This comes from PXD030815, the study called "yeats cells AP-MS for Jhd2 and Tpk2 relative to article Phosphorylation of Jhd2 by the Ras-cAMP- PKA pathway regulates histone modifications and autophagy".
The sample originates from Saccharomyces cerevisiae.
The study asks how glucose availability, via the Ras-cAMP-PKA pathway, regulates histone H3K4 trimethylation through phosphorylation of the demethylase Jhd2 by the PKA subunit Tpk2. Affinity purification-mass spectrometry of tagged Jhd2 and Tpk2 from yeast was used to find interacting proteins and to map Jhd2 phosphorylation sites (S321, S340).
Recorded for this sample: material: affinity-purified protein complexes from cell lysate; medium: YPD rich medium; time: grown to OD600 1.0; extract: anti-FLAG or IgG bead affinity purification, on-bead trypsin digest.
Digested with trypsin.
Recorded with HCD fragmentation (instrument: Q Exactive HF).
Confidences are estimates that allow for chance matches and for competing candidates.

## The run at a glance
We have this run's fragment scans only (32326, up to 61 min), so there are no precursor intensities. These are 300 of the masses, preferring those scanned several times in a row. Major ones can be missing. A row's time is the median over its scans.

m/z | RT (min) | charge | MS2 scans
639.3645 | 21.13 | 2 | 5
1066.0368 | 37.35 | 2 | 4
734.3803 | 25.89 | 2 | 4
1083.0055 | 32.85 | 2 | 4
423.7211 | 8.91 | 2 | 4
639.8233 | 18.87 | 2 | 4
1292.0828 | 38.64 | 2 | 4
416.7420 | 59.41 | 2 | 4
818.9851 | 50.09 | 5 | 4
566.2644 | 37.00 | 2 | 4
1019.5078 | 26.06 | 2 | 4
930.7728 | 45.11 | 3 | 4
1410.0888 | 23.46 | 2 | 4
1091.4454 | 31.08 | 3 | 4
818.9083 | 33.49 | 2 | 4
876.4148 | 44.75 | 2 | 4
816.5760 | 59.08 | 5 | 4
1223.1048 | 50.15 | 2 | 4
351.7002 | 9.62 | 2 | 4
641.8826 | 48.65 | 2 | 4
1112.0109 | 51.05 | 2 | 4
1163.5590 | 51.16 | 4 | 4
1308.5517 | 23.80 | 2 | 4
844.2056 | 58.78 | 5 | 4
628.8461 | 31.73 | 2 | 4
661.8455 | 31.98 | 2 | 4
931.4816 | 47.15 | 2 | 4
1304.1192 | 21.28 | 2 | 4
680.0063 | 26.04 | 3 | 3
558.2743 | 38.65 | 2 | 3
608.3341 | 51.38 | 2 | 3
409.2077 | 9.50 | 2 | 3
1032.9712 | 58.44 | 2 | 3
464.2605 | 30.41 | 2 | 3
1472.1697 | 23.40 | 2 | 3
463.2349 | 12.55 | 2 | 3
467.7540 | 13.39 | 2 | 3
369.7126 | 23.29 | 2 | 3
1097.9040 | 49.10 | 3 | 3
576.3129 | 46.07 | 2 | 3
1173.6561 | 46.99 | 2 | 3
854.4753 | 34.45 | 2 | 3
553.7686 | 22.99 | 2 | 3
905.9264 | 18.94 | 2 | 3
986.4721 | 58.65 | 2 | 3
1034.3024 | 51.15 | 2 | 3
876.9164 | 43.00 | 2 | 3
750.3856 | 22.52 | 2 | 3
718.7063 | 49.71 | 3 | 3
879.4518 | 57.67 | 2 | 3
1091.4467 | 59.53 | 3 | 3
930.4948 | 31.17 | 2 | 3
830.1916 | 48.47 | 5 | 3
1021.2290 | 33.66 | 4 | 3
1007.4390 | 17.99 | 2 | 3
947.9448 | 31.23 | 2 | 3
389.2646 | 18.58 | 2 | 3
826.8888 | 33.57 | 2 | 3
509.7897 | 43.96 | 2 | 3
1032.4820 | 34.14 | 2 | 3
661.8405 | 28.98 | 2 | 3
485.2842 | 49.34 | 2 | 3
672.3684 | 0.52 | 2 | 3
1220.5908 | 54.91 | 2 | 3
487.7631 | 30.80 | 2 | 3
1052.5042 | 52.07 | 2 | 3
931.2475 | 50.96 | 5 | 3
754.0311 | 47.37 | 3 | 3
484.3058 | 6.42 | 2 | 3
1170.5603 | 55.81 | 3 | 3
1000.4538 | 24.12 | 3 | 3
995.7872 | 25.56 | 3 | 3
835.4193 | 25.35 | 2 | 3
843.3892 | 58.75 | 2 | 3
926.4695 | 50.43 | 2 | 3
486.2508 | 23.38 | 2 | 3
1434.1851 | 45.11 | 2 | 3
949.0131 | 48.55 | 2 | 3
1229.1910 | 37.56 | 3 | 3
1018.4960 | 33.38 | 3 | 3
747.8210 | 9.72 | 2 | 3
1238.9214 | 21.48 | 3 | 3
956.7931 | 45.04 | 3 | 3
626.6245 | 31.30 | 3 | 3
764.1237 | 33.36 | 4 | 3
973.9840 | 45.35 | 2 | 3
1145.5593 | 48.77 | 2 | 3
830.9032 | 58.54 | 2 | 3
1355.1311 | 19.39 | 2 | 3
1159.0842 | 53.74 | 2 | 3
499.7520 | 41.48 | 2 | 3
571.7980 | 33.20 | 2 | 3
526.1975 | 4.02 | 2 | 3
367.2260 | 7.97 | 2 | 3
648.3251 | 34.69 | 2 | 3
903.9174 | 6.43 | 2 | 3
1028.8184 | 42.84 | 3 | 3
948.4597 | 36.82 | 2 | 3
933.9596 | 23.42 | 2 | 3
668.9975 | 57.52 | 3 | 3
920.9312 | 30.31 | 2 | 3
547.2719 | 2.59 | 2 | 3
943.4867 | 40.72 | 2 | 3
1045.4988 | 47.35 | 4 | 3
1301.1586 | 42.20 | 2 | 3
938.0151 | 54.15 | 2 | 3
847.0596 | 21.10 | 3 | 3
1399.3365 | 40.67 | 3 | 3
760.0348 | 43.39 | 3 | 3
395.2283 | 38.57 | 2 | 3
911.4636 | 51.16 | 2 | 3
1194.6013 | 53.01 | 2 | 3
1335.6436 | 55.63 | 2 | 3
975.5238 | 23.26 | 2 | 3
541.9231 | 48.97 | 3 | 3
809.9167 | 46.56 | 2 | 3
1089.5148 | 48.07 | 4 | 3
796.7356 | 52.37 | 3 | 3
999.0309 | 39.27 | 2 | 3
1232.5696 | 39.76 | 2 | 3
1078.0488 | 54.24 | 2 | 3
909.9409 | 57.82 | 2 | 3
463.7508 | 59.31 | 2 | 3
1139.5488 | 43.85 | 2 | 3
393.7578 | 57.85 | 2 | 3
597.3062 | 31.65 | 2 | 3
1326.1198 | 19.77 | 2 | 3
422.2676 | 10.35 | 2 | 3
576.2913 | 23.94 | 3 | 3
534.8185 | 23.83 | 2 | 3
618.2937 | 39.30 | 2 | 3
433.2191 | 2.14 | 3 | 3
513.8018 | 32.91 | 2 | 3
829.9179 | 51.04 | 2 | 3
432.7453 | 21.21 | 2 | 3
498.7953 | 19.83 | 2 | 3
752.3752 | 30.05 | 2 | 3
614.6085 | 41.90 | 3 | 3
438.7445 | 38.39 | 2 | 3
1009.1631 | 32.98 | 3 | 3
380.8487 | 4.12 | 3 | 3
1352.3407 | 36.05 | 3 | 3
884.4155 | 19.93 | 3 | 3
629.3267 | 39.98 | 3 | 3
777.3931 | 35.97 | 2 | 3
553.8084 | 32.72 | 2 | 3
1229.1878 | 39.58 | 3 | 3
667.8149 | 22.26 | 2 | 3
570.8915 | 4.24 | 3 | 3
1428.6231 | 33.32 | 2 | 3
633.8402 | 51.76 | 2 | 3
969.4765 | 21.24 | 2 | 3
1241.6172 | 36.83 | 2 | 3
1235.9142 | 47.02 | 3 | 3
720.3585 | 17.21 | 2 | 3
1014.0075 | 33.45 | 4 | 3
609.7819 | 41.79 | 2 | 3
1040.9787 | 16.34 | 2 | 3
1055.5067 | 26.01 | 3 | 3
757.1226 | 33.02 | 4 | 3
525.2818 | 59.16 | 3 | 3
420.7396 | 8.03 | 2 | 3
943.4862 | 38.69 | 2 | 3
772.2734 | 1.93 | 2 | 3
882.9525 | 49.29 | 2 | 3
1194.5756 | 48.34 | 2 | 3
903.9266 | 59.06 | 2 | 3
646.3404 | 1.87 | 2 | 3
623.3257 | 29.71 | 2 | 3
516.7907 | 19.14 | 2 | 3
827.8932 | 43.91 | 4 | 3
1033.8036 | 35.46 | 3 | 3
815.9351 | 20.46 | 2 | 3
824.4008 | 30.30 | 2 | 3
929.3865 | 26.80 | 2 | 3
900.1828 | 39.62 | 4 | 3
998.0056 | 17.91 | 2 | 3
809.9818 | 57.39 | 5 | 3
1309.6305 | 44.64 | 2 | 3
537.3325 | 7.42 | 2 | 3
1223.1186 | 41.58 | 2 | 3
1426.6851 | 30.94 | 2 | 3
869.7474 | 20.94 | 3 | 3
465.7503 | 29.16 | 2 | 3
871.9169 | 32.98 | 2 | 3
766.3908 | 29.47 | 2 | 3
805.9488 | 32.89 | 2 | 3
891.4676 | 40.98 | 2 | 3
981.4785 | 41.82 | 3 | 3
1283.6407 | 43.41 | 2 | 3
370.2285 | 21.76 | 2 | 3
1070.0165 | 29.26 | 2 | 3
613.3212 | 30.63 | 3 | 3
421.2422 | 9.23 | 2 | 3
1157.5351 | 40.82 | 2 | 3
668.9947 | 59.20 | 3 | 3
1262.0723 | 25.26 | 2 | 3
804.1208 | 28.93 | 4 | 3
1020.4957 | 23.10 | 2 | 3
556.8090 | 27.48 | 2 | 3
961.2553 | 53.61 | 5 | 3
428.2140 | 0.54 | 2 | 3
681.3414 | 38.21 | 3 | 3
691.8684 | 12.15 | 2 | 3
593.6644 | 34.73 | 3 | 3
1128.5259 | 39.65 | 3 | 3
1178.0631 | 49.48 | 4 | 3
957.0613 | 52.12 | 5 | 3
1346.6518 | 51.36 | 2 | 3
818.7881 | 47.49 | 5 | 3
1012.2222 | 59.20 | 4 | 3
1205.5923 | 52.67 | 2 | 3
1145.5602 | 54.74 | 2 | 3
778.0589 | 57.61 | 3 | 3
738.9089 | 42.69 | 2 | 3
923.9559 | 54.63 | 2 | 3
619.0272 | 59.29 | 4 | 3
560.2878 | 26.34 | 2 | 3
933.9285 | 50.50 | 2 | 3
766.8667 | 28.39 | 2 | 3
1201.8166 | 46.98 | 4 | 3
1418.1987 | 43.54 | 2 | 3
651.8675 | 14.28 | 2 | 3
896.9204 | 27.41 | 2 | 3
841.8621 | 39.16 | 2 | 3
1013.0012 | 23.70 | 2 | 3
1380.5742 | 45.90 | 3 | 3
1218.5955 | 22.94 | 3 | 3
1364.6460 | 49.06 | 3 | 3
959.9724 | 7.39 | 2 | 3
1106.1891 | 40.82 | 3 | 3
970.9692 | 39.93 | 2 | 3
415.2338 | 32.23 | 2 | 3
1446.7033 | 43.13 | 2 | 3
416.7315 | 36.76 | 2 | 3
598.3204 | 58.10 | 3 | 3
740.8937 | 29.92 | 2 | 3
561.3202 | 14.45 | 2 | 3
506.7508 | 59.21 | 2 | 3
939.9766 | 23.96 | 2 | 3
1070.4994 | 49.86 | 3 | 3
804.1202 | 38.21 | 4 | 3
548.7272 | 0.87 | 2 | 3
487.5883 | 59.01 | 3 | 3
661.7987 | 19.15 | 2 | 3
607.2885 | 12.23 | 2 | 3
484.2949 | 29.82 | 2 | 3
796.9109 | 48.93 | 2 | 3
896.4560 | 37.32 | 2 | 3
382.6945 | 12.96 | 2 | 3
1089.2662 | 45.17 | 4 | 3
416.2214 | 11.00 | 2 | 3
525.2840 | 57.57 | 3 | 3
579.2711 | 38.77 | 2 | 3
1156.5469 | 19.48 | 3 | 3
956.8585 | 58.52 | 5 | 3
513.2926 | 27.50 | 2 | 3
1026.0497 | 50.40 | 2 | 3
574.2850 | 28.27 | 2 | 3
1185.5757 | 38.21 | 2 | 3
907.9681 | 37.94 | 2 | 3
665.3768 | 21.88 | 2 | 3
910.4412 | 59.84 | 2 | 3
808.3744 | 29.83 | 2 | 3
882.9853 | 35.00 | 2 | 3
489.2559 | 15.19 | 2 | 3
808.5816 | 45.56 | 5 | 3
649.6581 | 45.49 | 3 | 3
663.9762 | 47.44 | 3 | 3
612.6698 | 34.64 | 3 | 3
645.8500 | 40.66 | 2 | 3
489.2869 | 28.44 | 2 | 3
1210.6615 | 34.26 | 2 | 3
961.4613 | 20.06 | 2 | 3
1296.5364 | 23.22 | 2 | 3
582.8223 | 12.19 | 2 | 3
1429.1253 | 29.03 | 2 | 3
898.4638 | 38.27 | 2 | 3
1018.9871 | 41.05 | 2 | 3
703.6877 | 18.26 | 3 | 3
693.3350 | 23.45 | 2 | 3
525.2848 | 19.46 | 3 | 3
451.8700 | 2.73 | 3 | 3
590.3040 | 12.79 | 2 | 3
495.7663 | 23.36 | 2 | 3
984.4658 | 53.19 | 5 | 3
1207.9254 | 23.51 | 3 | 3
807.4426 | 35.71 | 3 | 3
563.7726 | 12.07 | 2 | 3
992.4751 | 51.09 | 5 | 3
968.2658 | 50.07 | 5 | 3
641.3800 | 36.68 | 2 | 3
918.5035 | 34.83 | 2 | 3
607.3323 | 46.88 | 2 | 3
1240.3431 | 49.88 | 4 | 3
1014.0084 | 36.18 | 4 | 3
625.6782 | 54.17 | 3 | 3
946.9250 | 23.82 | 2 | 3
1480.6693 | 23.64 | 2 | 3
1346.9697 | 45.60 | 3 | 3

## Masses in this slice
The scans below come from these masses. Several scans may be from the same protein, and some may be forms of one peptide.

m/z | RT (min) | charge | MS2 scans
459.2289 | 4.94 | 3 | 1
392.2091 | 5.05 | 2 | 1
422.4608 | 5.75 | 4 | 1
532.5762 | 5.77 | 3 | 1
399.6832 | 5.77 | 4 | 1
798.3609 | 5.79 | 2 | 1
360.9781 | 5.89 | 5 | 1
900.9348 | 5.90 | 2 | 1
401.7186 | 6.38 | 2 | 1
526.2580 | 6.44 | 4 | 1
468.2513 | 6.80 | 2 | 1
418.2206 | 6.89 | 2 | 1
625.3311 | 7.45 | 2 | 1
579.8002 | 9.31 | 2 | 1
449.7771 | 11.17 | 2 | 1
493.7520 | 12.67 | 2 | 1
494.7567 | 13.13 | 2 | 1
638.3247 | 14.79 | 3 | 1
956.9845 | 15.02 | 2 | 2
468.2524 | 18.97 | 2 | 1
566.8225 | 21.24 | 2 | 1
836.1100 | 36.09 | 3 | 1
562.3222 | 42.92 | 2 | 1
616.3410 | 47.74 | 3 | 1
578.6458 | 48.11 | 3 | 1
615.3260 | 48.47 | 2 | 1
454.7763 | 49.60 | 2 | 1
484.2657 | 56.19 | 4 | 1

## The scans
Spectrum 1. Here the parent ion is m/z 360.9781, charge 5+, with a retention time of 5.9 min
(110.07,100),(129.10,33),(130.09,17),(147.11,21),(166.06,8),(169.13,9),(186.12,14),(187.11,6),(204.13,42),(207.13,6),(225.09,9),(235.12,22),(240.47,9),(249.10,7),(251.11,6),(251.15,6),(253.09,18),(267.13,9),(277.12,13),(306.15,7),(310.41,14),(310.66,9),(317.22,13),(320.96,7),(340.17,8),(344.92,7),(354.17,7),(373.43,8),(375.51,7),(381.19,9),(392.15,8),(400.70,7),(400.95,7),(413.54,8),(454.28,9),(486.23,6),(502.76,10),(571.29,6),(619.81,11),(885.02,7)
Top hit: NPVDHPHGGGNHQHIGK
Estimated confidence: 99%
Source protein: Large ribosomal subunit protein uL2B (RPL2B, P0CX46)
Peaks accounted for:
y1	147.11
y2	204.13
y3	317.22
y4	454.28
y6 3+	240.47
y10 2+	502.76
y11 2+	571.29
y11 3+	381.19
y12 2+	619.81
y12 3+	413.54
y1-H2O	129.10
y1-NH3	130.09
y2-H2O	186.12
y2-NH3	187.11
internal-HP-CO	207.13
internal-HP	235.12
internal-HI	251.15
internal-DH	253.09
imm. H	110.07

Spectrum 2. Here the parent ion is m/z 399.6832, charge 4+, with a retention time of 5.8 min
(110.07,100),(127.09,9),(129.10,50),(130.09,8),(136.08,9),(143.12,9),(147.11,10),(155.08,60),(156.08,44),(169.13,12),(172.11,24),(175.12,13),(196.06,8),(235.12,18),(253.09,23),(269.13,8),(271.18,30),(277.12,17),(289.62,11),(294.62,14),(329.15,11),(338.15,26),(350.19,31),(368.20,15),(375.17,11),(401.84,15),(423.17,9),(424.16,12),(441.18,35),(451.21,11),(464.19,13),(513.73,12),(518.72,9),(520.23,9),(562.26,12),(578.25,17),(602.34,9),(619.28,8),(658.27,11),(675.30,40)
Top hit: GVAMNPVDHPHGGGNH
Estimated confidence: 99%
Source protein: Large ribosomal subunit protein uL2B (RPL2B, P0CX46)
Peaks accounted for:
y1	156.08
y5	441.18
y6	578.25
y6 2+	289.62
y7	675.30
y7 2+	338.15
y9 2+	464.19
y10 2+	513.73
y11 2+	562.26
y11 3+	375.17
y12 2+	619.28
y2-NH3	253.09
y5-NH3	424.16
y7-NH3	658.27
a2	129.10
internal-HP	235.12
internal-PHGGGN	520.23
imm. H	110.07

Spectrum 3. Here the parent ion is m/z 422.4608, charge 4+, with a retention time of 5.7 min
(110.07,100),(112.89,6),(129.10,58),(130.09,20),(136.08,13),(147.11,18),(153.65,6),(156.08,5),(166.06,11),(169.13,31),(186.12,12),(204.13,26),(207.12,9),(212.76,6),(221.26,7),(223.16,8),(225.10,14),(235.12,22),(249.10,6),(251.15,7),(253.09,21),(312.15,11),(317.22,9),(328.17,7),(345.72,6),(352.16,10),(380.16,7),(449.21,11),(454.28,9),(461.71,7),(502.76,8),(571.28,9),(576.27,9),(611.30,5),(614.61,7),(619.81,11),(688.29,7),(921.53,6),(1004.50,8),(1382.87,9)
Relative to scan 1, this peptide measures about 114.04 Da lighter. Shared peaks include that scan's y1, y2, y3, y4, y10 2+, y11 2+ and y12 2+.
Top hit: PVDHPHGGGNHQHIGK
Estimated confidence: 99%
Source protein: Large ribosomal subunit protein uL2B (RPL2B, P0CX46)
Peaks accounted for:
y1	147.11
y2	204.13
y3	317.22
y4	454.28
y10	1004.50
y10 2+	502.76
y11 2+	571.28
y12 2+	619.81
b3	312.15
b4	449.21
y1-H2O	129.10
y1-NH3	130.09
y2-H2O	186.12
y12-NH3 2+	611.30
a2	169.13
internal-HP-CO	207.12
internal-HI-CO	223.16
internal-DH-CO	225.10
internal-HP	235.12
internal-HI	251.15
internal-DH	253.09
internal-VDH	352.16
imm. H	110.07

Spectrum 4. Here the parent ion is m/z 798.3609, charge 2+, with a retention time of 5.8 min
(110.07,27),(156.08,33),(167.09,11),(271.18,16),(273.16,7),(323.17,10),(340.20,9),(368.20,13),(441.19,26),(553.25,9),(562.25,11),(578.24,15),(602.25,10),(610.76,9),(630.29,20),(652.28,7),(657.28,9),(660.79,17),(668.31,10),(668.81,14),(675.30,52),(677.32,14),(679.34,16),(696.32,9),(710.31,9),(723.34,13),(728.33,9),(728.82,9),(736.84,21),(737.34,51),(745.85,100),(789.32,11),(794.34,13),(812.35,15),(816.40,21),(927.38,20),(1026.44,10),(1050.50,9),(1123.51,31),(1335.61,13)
Same neutral mass as scan 2, at another charge and at about the same time. The peaks in common include that scan's y1, y5, y6, y7 and y11 2+.
Top hit: GVAMNPVDHPHGGGNH
Estimated confidence: 99%
Source protein: Large ribosomal subunit protein uL2B (RPL2B, P0CX46)
Peaks accounted for:
y1	156.08
y5	441.19
y6	578.24
y7	675.30
y8	812.35
y9	927.38
y10	1026.44
y11	1123.51
y11 2+	562.25
y12-NH3 2+	610.76
b6-NH3	553.25
imm. H	110.07

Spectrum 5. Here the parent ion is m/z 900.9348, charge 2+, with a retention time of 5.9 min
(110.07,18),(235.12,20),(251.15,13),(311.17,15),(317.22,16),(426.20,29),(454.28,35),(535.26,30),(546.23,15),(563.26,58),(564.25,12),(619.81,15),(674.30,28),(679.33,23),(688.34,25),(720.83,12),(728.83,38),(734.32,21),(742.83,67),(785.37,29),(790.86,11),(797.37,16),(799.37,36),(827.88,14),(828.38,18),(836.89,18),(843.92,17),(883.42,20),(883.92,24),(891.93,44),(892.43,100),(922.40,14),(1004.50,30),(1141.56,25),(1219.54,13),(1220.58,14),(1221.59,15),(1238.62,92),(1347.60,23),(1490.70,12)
The same neutral mass as scan 1, at another charge and at about the same time. Recurring here: that scan's y3, y4 and y12 2+.
Top hit: NPVDHPHGGGNHQHIGK
Estimated confidence: 99%
Source protein: Large ribosomal subunit protein uL2B (RPL2B, P0CX46)
Peaks accounted for:
y3	317.22
y4	454.28
y10	1004.50
y11	1141.56
y12	1238.62
y12 2+	619.81
y13 2+	688.34
y14	1490.70
y16 2+	843.92
b3	311.17
b4	426.20
b5	563.26
b7	797.37
b12	1219.54
b13	1347.60
b13 2+	674.30
b14 2+	742.83
b15 2+	799.37
b16 2+	827.88
y12-NH3	1221.59
b5-NH3	546.23
b14-NH3 2+	734.32
b15-NH3 2+	790.86
a5	535.26
parent-H2O 2+	891.93
parent-NH3 2+	892.43
internal-HP	235.12
internal-HI	251.15
imm. H	110.07
b16 2+ M+1	828.38

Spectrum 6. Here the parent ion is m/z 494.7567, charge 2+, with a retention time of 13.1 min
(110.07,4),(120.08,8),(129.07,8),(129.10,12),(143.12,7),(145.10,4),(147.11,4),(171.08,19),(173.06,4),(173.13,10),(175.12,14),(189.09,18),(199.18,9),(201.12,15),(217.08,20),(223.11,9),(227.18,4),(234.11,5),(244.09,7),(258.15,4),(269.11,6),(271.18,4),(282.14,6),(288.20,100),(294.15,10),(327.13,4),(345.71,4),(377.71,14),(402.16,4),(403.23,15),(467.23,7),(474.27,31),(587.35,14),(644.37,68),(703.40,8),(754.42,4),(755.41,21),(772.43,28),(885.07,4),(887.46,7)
Top hit: TDQGLADLR
Estimated confidence: 99%
Source protein: Acetyl-CoA hydrolase (ACH1, P32316)
Peaks accounted for:
y1	175.12
y2	288.20
y3	403.23
y4	474.27
y5	587.35
y6	644.37
y7	772.43
y8	887.46
b2	217.08
b4	402.16
y2-NH3	271.18
y7-H2O	754.42
y7-NH3	755.41
y7-H2O 2+	377.71
b3-H2O	327.13
a2	189.09
internal-DQ	244.09

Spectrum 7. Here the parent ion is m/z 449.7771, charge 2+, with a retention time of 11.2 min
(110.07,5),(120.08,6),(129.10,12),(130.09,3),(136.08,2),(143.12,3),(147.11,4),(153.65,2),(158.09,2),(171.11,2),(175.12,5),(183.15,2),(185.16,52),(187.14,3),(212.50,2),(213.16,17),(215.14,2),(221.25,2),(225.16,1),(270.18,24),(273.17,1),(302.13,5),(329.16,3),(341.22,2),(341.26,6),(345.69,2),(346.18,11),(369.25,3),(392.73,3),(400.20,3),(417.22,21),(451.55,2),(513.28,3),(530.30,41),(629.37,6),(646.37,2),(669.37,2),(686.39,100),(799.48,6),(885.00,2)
Top hit: VIGVIAGGGR
Estimated confidence: 99%
Source protein: Large ribosomal subunit protein uL2B (RPL2B, P0CX46)
Peaks accounted for:
y1	175.12
y4	346.18
y5	417.22
y6	530.30
y7	629.37
y8	686.39
y9	799.48
b2	213.16
b3	270.18
b4	369.25
y1-NH3	158.09
y4-NH3	329.16
y5-NH3	400.20
y6-NH3	513.28
y8-NH3	669.37
a2	185.16
a4	341.26
internal-IG-CO	143.12
internal-IG	171.11
internal-GVIA	341.22

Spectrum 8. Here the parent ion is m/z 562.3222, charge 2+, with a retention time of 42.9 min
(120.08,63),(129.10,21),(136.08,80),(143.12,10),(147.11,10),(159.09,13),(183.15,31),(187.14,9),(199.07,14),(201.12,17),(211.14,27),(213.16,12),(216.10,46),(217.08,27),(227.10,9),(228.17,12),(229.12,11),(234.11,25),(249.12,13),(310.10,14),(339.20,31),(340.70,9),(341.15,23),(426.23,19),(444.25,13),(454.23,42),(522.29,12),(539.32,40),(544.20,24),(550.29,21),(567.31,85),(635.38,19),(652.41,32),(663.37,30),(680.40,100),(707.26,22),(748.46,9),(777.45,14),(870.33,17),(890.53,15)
Top hit: LPENLLPLQS
Estimated confidence: 99%
Source protein: Acetyl-CoA hydrolase (ACH1, P32316)
Peaks accounted for:
y2	234.11
y4	444.25
b2	211.14
b4	454.23
b5	567.31
b6	680.40
b7	777.45
b8	890.53
y2-H2O	216.10
y2-NH3	217.08
y4-H2O	426.23
y5-H2O	539.32
y6-H2O	652.41
b5-NH3	550.29
b6-NH3	663.37
a2	183.15
internal-PE	227.10
internal-PLQ	339.20
internal-PEN	341.15

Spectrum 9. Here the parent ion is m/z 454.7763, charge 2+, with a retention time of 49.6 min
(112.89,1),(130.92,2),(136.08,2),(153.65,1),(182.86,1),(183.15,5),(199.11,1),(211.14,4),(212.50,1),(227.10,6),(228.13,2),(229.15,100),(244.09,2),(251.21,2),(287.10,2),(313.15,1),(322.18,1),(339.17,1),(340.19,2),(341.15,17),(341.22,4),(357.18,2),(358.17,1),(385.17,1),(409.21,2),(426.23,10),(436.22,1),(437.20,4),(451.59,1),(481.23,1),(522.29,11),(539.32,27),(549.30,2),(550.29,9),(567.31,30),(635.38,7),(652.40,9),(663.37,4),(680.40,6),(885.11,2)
Compared with scan 8, this peptide measures about 215.09 Da lighter. Recurring here: scan 8's b2, b5 and b6. Moved by the same mass: scan 8's y4 to 229.15 (y2 here).
Top hit: LPENLLPL
Estimated confidence: 95%
Source protein: Acetyl-CoA hydrolase (ACH1, P32316)
Peaks accounted for:
y2	229.15
b2	211.14
b3	340.19
b5	567.31
b6	680.40
b3-H2O	322.18
b4-H2O	436.22
b4-NH3	437.20
b5-H2O	549.30
b5-NH3	550.29
b6-NH3	663.37
a2	183.15
a5	539.32
a6	652.40
internal-PE-CO	199.11
internal-PE	227.10
internal-NL	228.13
internal-EN	244.09
internal-ENL-H2O	339.17
internal-PEN	341.15
internal-NLL	341.22
internal-ENL	357.18

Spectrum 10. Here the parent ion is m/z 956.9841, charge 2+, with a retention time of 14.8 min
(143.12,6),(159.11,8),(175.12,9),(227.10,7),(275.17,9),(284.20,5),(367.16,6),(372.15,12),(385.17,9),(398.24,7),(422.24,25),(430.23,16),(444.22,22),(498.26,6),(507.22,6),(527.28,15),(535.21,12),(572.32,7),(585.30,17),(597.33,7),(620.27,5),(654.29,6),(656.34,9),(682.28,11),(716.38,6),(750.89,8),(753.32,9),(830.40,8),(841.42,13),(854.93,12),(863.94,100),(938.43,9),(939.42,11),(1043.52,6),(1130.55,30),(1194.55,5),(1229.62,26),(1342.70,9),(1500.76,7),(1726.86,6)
Top hit: SVPEGTIVSNVEEKPGDR
Estimated confidence: 99%
Source protein: Large ribosomal subunit protein uL2B (RPL2B, P0CX46)
Peaks accounted for:
y1	175.12
y4	444.22
y5	572.32
y7	830.40
y9	1043.52
y10	1130.55
y11	1229.62
y12	1342.70
y14	1500.76
y14 2+	750.89
y16	1726.86
y16 2+	863.94
y16-H2O 2+	854.93
a2	159.11
internal-PE	227.10
internal-PEGT	385.17
internal-PEGTI	498.26
internal-PEGTIV	597.33

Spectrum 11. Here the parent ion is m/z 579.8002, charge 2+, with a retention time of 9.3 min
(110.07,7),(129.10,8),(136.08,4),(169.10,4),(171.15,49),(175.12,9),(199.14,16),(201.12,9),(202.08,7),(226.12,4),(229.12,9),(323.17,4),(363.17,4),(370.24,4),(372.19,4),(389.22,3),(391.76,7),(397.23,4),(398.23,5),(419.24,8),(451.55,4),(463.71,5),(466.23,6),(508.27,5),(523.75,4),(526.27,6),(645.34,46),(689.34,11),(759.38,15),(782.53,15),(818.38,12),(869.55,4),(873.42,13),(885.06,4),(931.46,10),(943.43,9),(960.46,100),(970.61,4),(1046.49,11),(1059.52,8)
Top hit: VVSNNPEMIR
Estimated confidence: 99%
Source protein: Acetyl-CoA hydrolase (ACH1, P32316)
Peaks accounted for:
y1	175.12
y3	419.24
y5	645.34
y5 2+	323.17
y6	759.38
y7	873.42
y8	960.46
y9	1059.52
b2	199.14
y8-NH3	943.43
a2	171.15
internal-SN	202.08

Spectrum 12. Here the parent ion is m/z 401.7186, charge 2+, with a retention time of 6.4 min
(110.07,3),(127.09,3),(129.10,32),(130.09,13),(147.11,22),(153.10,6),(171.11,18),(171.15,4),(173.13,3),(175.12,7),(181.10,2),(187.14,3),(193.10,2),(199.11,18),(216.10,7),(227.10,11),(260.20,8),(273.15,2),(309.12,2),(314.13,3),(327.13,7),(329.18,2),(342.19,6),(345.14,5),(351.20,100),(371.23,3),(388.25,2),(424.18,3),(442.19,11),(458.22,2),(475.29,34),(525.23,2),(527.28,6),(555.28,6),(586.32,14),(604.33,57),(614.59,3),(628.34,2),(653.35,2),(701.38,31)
Top hit: TPESQLK
Estimated confidence: 99%
Source protein: Large ribosomal subunit protein uL30A (RPL7A, P05737) (or a close relative)
Peaks accounted for:
y1	147.11
y2	260.20
y3	388.25
y4	475.29
y5	604.33
y6	701.38
y6 2+	351.20
b2	199.11
y1-H2O	129.10
y1-NH3	130.09
y3-NH3	371.23
y5-H2O	586.32
y6-H2O 2+	342.19
b2-H2O	181.10
b5-H2O	525.23
a2	171.11
internal-SQ	216.10
internal-PE	227.10
internal-PES	314.13
internal-ESQ-H2O	327.13
internal-SQL	329.18
internal-ESQ	345.14
internal-PESQ	442.19
internal-ESQL	458.22
internal-PESQL	555.28

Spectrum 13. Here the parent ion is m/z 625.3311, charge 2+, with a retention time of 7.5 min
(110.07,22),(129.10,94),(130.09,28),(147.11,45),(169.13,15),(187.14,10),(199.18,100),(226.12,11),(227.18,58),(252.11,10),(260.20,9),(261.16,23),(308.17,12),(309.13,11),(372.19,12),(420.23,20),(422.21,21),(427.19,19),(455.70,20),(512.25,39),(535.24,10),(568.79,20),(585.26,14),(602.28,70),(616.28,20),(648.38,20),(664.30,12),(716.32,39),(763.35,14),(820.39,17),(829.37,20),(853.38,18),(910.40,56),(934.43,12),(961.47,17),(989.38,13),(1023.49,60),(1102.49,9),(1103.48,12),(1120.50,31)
Top hit: IIIGHNPDENK
Estimated confidence: 99%
Source protein: Large ribosomal subunit protein uL2B (RPL2B, P0CX46)
Peaks accounted for:
y1	147.11
y2	261.16
y5	602.28
y6	716.32
y7	853.38
y7 2+	427.19
y8	910.40
y8 2+	455.70
y9	1023.49
y9 2+	512.25
y10 2+	568.79
b2	227.18
b6	648.38
y1-H2O	129.10
y1-NH3	130.09
y3-H2O	372.19
y5-NH3	585.26
a2	199.18
internal-HN	252.11
internal-IGH	308.17
internal-GHN	309.13
internal-IGHN	422.21
imm. H	110.07

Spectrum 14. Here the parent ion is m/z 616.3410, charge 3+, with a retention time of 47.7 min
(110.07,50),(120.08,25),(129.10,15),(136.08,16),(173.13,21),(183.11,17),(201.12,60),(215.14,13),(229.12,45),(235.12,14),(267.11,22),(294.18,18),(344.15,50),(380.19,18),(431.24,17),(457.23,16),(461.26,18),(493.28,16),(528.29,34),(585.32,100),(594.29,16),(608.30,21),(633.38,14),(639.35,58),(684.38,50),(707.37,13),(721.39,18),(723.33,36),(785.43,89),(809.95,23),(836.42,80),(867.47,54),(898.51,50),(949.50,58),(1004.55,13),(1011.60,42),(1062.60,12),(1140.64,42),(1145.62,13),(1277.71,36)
Top hit: IDDLIHEIITVGPHFK
Estimated confidence: 99%
Source protein: Large ribosomal subunit protein uL30A (RPL7A, P05737) (or a close relative)
Peaks accounted for:
y2	294.18
y3	431.24
y4	528.29
y5	585.32
y6	684.38
y7	785.43
y8	898.51
y9	1011.60
y10	1140.64
y11	1277.71
y11 2+	639.35
y14 2+	809.95
y15 2+	867.47
b2	229.12
b3	344.15
b4	457.23
b6	707.37
b7	836.42
b8	949.50
y1-H2O	129.10
b10-H2O	1145.62
a2	201.12
internal-IT	215.14
internal-PH	235.12
internal-HE	267.11
internal-IHE	380.19
internal-LIHE	493.28
imm. H	110.07
imm. F	120.08

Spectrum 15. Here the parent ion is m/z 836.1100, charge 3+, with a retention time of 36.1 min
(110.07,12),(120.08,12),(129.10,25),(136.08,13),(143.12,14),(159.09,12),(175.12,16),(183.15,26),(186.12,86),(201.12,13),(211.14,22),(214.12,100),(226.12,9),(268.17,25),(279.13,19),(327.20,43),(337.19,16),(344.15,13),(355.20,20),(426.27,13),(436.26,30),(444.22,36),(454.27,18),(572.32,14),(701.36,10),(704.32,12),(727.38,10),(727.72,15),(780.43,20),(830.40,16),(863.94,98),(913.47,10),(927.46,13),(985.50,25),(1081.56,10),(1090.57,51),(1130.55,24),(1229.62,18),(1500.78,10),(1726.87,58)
Compared with scan 10, the neutral mass is about 593.35 Da heavier. The peaks in common include scan 10's y4, y5, y7, y10, y11, y14, y16 and y16 2+.
Top hit: NVLPLGSVPEGTIVSNVEEKPGDR
Estimated confidence: 99%
Source protein: Large ribosomal subunit protein uL2B (RPL2B, P0CX46)
Peaks accounted for:
y1	175.12
y4	444.22
y5	572.32
y6	701.36
y7	830.40
y10	1130.55
y11	1229.62
y14	1500.78
y16	1726.87
y16 2+	863.94
y17 2+	913.47
y19 2+	985.50
y21 2+	1090.57
y21 3+	727.38
b2	214.12
b3	327.20
y21-H2O 2+	1081.56
a2	186.12
internal-LP-CO	183.15
internal-LP	211.14
internal-PLG	268.17
internal-EKP-H2O	337.19
internal-EKP	355.20
internal-PLGSV	454.27
y21 3+ M+1	727.72

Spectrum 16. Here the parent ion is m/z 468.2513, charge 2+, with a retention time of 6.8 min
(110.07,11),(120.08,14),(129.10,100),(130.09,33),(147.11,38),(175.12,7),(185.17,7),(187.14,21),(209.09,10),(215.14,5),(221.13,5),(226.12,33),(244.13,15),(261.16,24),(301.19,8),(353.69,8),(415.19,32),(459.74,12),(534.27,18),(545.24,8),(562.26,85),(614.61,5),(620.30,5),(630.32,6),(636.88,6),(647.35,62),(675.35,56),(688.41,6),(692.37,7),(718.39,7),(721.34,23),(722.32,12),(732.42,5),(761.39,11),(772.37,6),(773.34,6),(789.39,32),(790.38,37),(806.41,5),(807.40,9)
Top hit: REEFINK
Estimated confidence: 95%
Source protein: Large ribosomal subunit protein uL30A (RPL7A, P05737) (or a close relative)
Peaks accounted for:
y1	147.11
y2	261.16
b3	415.19
b4	562.26
b5	675.35
b6	789.39
y1-H2O	129.10
y1-NH3	130.09
y2-NH3	244.13
b4-NH3	545.24
b6-NH3	772.37
a4	534.27
a5	647.35
a6	761.39
parent-NH3 2+	459.74
imm. F	120.08

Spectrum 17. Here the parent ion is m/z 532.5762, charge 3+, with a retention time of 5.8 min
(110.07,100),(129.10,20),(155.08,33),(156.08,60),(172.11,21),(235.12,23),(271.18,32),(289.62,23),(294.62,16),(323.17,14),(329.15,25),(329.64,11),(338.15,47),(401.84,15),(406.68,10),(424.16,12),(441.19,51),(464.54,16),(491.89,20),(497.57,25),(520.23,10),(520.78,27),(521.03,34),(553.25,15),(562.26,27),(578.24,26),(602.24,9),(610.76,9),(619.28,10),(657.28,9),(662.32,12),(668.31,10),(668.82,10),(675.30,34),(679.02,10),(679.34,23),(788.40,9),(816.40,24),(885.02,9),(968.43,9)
The same neutral mass as scan 4, at another charge and at about the same time. Recurring here: scan 4's y1, y5, y6, y7 and y11 2+.
Top hit: GVAMNPVDHPHGGGNH
Estimated confidence: 90%
Source protein: Large ribosomal subunit protein uL2B (RPL2B, P0CX46)
Peaks accounted for:
y1	156.08
y5	441.19
y6	578.24
y6 2+	289.62
y7	675.30
y7 2+	338.15
y8 2+	406.68
y11 2+	562.26
y12 2+	619.28
y5-NH3	424.16
y7-NH3 2+	329.64
y12-NH3 2+	610.76
b6-NH3	553.25
a2	129.10
internal-HP	235.12
internal-PHGGGN	520.23
imm. H	110.07

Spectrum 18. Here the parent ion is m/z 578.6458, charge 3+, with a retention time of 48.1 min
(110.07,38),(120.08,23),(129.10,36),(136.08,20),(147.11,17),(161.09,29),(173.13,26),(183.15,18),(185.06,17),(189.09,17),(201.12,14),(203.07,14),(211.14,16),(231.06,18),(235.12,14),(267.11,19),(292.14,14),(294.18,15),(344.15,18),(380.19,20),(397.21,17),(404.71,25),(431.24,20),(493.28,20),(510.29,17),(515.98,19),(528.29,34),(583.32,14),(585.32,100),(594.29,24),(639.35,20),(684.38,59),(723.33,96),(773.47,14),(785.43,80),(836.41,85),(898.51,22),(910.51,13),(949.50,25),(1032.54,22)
Against scan 14, this peptide measures about 113.09 Da lighter. Recurring here: scan 14's y2, y3, y4, y5, y6, y7, y8 and y11 2+. Shifted by that mass: that scan's b3 to 231.06 (b2 here), b4 to 344.15 (b3 here), b6 to 594.29 (b5 here), b7 to 723.33 (b6 here), b8 to 836.41 (b7 here).
Top hit: DDLIHEIITVGPHFK
Estimated confidence: 99%
Source protein: Large ribosomal subunit protein uL30A (RPL7A, P05737) (or a close relative)
Peaks accounted for:
y1	147.11
y2	294.18
y3	431.24
y4	528.29
y5	585.32
y6	684.38
y7	785.43
y8	898.51
y11 2+	639.35
b2	231.06
b3	344.15
b5	594.29
b6	723.33
b7	836.41
b8	949.50
y1-H2O	129.10
b9-H2O	1032.54
a2	203.07
internal-TV-CO	173.13
internal-TV	201.12
internal-PH	235.12
internal-HE	267.11
internal-GPH	292.14
internal-IHE	380.19
internal-LIHE	493.28
imm. H	110.07
imm. F	120.08

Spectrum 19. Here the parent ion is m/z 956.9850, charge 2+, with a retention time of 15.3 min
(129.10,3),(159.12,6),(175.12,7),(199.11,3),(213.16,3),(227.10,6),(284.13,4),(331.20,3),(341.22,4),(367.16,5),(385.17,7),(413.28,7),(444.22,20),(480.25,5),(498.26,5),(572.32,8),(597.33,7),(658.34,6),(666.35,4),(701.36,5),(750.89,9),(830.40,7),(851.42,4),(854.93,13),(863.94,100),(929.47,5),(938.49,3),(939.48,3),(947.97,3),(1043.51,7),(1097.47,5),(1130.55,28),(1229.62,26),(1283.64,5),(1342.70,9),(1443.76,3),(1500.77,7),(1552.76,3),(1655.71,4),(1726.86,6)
The same precursor as scan 10. The peaks in common include that scan's y9, y10, y11, y12, y14, y14 2+, y16 and y16 2+.
Top hit: SVPEGTIVSNVEEKPGDR
Estimated confidence: 99%
Source protein: Large ribosomal subunit protein uL2B (RPL2B, P0CX46)
Peaks accounted for:
y1	175.12
y4	444.22
y5	572.32
y6	701.36
y7	830.40
y8	929.47
y9	1043.51
y10	1130.55
y11	1229.62
y12	1342.70
y13	1443.76
y14	1500.77
y14 2+	750.89
y16	1726.86
y16 2+	863.94
y16-H2O 2+	854.93
b7-H2O	666.35
a2	159.12
parent-H2O 2+	947.97
internal-PE-CO	199.11
internal-IV	213.16
internal-PE	227.10
internal-PEGT	385.17
internal-PEGTI	498.26
internal-PEGTIV	597.33

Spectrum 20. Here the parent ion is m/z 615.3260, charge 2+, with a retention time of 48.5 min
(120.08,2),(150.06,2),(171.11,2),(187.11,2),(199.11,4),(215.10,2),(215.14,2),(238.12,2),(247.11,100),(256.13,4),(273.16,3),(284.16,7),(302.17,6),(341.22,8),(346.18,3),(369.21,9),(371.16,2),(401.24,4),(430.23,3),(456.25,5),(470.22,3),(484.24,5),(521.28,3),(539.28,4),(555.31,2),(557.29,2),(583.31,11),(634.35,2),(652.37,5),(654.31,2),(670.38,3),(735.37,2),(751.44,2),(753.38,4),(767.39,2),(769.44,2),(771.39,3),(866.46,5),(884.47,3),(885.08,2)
Top hit: VDPTGISTIVPM
Estimated confidence: 99%
Source protein: Acetyl-CoA hydrolase (ACH1, P32316)
Peaks accounted for:
y1	150.06
y2	247.11
y3	346.18
b2	215.10
b5	470.22
b6	583.31
b8	771.39
b9	884.47
b8-H2O	753.38
b9-H2O	866.46
a2	187.11
a3	284.16
a6	555.31
internal-GI	171.11
internal-PT	199.11
internal-TI	215.14
internal-PTG-H2O	238.12
internal-PTG	256.13
internal-IST	302.17
internal-PTGI	369.21
internal-DPTG	371.16
internal-STIV	401.24
internal-PTGIS	456.25
internal-PTGIST	557.29

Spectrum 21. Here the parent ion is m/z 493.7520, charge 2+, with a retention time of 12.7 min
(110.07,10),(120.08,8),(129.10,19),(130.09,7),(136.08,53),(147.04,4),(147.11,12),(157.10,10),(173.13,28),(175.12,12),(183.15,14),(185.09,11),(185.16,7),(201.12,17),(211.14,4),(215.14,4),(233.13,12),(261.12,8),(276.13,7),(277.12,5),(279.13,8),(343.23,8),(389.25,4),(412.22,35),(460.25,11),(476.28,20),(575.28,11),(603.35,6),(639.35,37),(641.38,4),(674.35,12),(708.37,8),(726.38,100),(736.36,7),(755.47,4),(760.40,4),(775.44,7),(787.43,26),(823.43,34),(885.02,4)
Top hit: YPSYSTIR
Estimated confidence: 99%
Source protein: Large ribosomal subunit protein uL30A (RPL7A, P05737) (or a close relative)
Peaks accounted for:
y1	175.12
y3	389.25
y4	476.28
y5	639.35
y6	726.38
y7	823.43
y7 2+	412.22
b2	261.12
y6-H2O	708.37
a2	233.13
internal-PS-CO	157.10
internal-PS	185.09
internal-TI	215.14
imm. Y	136.08

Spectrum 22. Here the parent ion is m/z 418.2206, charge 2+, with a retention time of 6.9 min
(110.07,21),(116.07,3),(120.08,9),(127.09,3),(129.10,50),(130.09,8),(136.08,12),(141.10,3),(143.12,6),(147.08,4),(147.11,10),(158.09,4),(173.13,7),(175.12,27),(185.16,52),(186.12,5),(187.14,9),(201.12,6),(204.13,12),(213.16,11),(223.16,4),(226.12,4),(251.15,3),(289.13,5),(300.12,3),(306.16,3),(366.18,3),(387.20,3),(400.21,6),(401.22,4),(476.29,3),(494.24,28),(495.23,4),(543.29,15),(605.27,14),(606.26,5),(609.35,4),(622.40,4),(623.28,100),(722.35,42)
Top hit: IVESTMR
Estimated confidence: 99%
Source protein: Acetyl-CoA hydrolase (ACH1, P32316)
Peaks accounted for:
y1	175.12
y2	306.16
y4	494.24
y5	623.28
y6	722.35
b2	213.16
y1-NH3	158.09
y2-NH3	289.13
y5-H2O	605.27
y5-NH3	606.26
a2	185.16

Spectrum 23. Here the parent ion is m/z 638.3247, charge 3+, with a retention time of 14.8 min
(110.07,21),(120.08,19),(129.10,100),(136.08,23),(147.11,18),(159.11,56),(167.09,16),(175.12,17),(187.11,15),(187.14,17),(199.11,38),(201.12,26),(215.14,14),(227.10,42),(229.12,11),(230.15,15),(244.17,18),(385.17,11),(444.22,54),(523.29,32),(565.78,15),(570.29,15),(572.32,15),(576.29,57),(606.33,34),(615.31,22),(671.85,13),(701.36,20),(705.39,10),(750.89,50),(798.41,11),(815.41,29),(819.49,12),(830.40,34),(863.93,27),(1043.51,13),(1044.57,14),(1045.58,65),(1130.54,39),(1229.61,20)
Same neutral mass as scan 10, in a different charge state and at about the same time. Shared peaks include that scan's y4, y5, y7, y9, y10, y11, y14 2+ and y16 2+.
Top hit: SVPEGTIVSNVEEKPGDR
Estimated confidence: 99%
Source protein: Large ribosomal subunit protein uL2B (RPL2B, P0CX46)
Peaks accounted for:
y1	175.12
y4	444.22
y5	572.32
y6	701.36
y7	830.40
y9	1043.51
y10	1130.54
y10 2+	565.78
y11	1229.61
y11 2+	615.31
y12 2+	671.85
y14 2+	750.89
y15 2+	815.41
y16 2+	863.93
y16 3+	576.29
b2	187.11
a2	159.11
internal-TI-CO	187.14
internal-PE-CO	199.11
internal-VE-CO	201.12
internal-TI	215.14
internal-PE	227.10
internal-VE	229.12
internal-PEGT	385.17

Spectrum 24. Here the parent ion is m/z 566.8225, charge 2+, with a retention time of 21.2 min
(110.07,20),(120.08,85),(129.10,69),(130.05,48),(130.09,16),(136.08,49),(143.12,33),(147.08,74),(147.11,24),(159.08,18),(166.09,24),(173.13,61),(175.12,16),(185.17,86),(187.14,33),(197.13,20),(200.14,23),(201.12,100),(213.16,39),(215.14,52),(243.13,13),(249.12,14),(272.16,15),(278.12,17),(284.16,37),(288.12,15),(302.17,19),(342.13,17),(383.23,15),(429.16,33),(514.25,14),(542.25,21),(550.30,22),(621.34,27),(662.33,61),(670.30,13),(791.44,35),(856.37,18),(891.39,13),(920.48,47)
Top hit: VIEGLAGAQFK
Estimated confidence: 99%
Source protein: Acetyl-CoA hydrolase (ACH1, P32316)
Peaks accounted for:
y1	147.11
y5	550.30
y6	621.34
y8	791.44
y9	920.48
b2	213.16
y1-H2O	129.10
y1-NH3	130.09
a2	185.17
imm. F	120.08

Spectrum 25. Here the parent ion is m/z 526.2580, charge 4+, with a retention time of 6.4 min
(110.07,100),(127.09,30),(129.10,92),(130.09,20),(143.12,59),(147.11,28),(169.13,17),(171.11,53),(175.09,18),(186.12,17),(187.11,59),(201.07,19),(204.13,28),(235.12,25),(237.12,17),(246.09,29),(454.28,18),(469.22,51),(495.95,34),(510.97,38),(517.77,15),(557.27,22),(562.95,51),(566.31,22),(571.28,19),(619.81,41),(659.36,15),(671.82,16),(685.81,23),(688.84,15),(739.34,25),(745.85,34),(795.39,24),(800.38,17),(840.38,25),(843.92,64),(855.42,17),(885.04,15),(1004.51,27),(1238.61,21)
Against scan 5, the neutral mass is about 301.15 Da heavier. Recurring here: that scan's y4, y10, y12, y12 2+ and y16 2+.
Top hit: VAMNPVDHPHGGGNHQHIGK
Estimated confidence: 99%
Source protein: Large ribosomal subunit protein uL2B (RPL2B, P0CX46)
Peaks accounted for:
y1	147.11
y2	204.13
y4	454.28
y10	1004.51
y11 2+	571.28
y12	1238.61
y12 2+	619.81
y14 2+	745.85
y15 2+	795.39
y16 2+	843.92
y16 3+	562.95
b2	171.11
y1-H2O	129.10
y1-NH3	130.09
y2-H2O	186.12
y2-NH3	187.11
a2	143.12
internal-HP	235.12
internal-MN	246.09
imm. H	110.07

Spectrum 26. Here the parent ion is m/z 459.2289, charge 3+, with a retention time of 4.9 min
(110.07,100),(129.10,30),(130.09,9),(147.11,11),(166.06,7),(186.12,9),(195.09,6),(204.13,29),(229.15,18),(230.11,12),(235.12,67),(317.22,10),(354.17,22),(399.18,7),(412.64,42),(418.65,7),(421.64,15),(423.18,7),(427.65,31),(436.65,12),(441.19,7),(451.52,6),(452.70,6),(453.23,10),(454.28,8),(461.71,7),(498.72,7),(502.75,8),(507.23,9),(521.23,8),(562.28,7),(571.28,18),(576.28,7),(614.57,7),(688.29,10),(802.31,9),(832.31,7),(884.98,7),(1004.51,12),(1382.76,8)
Compared with scan 3, this peptide measures about 311.15 Da lighter. The peaks in common include that scan's y1, y2, y3, y4, y10, y10 2+ and y11 2+.
Top hit: HPHGGGNHQHIGK
Estimated confidence: 99%
Source protein: Large ribosomal subunit protein uL2B (RPL2B, P0CX46)
Peaks accounted for:
y1	147.11
y2	204.13
y3	317.22
y4	454.28
y10	1004.51
y10 2+	502.75
y11 2+	571.28
b2	235.12
b9 2+	461.71
y1-H2O	129.10
y1-NH3	130.09
y2-H2O	186.12
b3-H2O	354.17
b9-H2O 2+	452.70
b10-H2O 2+	521.23
internal-HG	195.09
imm. H	110.07

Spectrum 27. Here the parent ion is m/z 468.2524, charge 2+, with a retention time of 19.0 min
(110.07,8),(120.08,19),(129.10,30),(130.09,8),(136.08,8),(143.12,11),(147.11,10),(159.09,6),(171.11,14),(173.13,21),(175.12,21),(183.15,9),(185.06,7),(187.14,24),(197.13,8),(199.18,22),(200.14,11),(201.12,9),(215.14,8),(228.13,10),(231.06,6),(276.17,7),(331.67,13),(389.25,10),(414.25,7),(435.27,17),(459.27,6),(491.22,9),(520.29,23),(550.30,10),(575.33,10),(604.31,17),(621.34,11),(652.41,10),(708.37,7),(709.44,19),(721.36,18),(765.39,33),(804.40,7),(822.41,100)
Top hit: LGGSADFLR
Estimated confidence: 99%
Source protein: Acetyl-CoA hydrolase (ACH1, P32316)
Peaks accounted for:
y1	175.12
y3	435.27
y4	550.30
y5	621.34
y6	708.37
y7	765.39
y8	822.41
b2	171.11
b3	228.13
y5-NH3	604.31
y8-H2O	804.40
a2	143.12
a3	200.14
imm. F	120.08

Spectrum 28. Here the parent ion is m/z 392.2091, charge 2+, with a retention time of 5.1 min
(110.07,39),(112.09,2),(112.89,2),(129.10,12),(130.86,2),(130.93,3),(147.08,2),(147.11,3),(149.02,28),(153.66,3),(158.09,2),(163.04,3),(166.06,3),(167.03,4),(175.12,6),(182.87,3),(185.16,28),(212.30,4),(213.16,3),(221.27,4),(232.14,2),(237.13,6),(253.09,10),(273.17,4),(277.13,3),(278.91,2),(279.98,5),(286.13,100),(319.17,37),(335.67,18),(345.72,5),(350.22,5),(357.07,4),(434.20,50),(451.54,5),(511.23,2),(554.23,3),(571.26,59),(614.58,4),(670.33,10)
Top hit: IVHDSGR
Estimated confidence: 99%
Source protein: Large ribosomal subunit protein uL2B (RPL2B, P0CX46)
Peaks accounted for:
y1	175.12
y2	232.14
y3	319.17
y4	434.20
y5	571.26
y5 2+	286.13
y6	670.33
y6 2+	335.67
b2	213.16
b3	350.22
y1-NH3	158.09
y5-NH3	554.23
y5-H2O 2+	277.13
a2	185.16
internal-VH	237.13
internal-HD	253.09
imm. H	110.07
imm. R-NH3	112.09

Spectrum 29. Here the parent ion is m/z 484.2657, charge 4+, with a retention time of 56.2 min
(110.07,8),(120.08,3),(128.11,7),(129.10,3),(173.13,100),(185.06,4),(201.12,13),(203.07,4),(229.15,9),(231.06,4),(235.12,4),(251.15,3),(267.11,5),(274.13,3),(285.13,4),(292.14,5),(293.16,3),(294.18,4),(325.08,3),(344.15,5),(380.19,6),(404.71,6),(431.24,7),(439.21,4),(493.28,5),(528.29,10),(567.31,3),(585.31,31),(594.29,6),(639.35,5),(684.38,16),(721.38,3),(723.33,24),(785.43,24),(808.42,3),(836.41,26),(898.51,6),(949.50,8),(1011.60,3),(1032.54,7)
Compared with scan 14, this peptide measures about 87.03 Da heavier. Shared peaks include that scan's y3, y4, y5, y6, y7, y8, y9 and y11 2+.
Top hit: SIDDLIHEIITVGPHFK
Estimated confidence: 99%
Source protein: Large ribosomal subunit protein uL30A (RPL7A, P05737) (or a close relative)
Peaks accounted for:
y2	294.18
y3	431.24
y4	528.29
y5	585.31
y5 2+	293.16
y6	684.38
y7	785.43
y8	898.51
y9	1011.60
y11 2+	639.35
b2	201.12
y1-H2O	129.10
a2	173.13
internal-DD-CO	203.07
internal-DD	231.06
internal-PH	235.12
internal-IH	251.15
internal-HE	267.11
internal-HF	285.13
internal-GPH	292.14
internal-IDD	344.15
internal-IHE	380.19
internal-GPHF	439.21
internal-LIHE	493.28
imm. H	110.07
imm. F	120.08

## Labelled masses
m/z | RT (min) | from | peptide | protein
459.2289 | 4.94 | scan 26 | HPHGGGNHQHIGK | RPL2B
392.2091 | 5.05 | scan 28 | IVHDSGR | RPL2B
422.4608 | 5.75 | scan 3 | PVDHPHGGGNHQHIGK | RPL2B
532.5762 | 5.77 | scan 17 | GVAMNPVDHPHGGGNH | RPL2B
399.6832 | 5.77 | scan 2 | GVAMNPVDHPHGGGNH | RPL2B
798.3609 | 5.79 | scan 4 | GVAMNPVDHPHGGGNH | RPL2B
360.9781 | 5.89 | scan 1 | NPVDHPHGGGNHQHIGK | RPL2B
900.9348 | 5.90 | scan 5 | NPVDHPHGGGNHQHIGK | RPL2B
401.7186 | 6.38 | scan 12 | TPESQLK | RPL7A (or a close relative)
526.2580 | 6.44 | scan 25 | VAMNPVDHPHGGGNHQHIGK | RPL2B
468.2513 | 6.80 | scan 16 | REEFINK | RPL7A (or a close relative)
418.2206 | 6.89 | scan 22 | IVESTMR | ACH1
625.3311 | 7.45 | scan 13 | IIIGHNPDENK | RPL2B
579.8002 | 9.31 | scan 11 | VVSNNPEMIR | ACH1
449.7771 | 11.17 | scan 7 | VIGVIAGGGR | RPL2B
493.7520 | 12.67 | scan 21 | YPSYSTIR | RPL7A (or a close relative)
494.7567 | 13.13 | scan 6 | TDQGLADLR | ACH1
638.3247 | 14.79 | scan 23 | SVPEGTIVSNVEEKPGDR | RPL2B
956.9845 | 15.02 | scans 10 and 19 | SVPEGTIVSNVEEKPGDR | RPL2B
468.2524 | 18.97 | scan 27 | LGGSADFLR | ACH1
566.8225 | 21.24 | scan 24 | VIEGLAGAQFK | ACH1
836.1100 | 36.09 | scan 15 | NVLPLGSVPEGTIVSNVEEKPGDR | RPL2B
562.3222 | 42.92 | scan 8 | LPENLLPLQS | ACH1
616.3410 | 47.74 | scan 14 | IDDLIHEIITVGPHFK | RPL7A (or a close relative)
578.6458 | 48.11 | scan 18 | DDLIHEIITVGPHFK | RPL7A (or a close relative)
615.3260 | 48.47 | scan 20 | VDPTGISTIVPM | ACH1
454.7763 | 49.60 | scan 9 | LPENLLPL | ACH1
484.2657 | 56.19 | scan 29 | SIDDLIHEIITVGPHFK | RPL7A (or a close relative)

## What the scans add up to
- Scans 1, 2, 3, 4, 5, 7, 10, 13, 15, 17, 19, 23, 25, 26 and 28: 10 peptides of Large ribosomal subunit protein uL2B (RPL2B, P0CX46). These scans cover residues 48-54, 100-123, 135-145, 165-174 and 201-221 of its 254 residues.
- Scans 6, 8, 9, 11, 20, 22, 24 and 27: 8 peptides of Acetyl-CoA hydrolase (ACH1, P32316). These scans cover residues 228-234, 267-276, 285-295, 352-361, 394-402, 419-430 and 446-454 of its 526 residues.
- Scans 12, 14, 16, 18, 21 and 29: 6 peptides of Large ribosomal subunit protein uL30A (RPL7A, P05737). These scans cover residues 8-14, 138-145, 180-196 and 232-238 of its 244 residues. Each could also come from a close relative.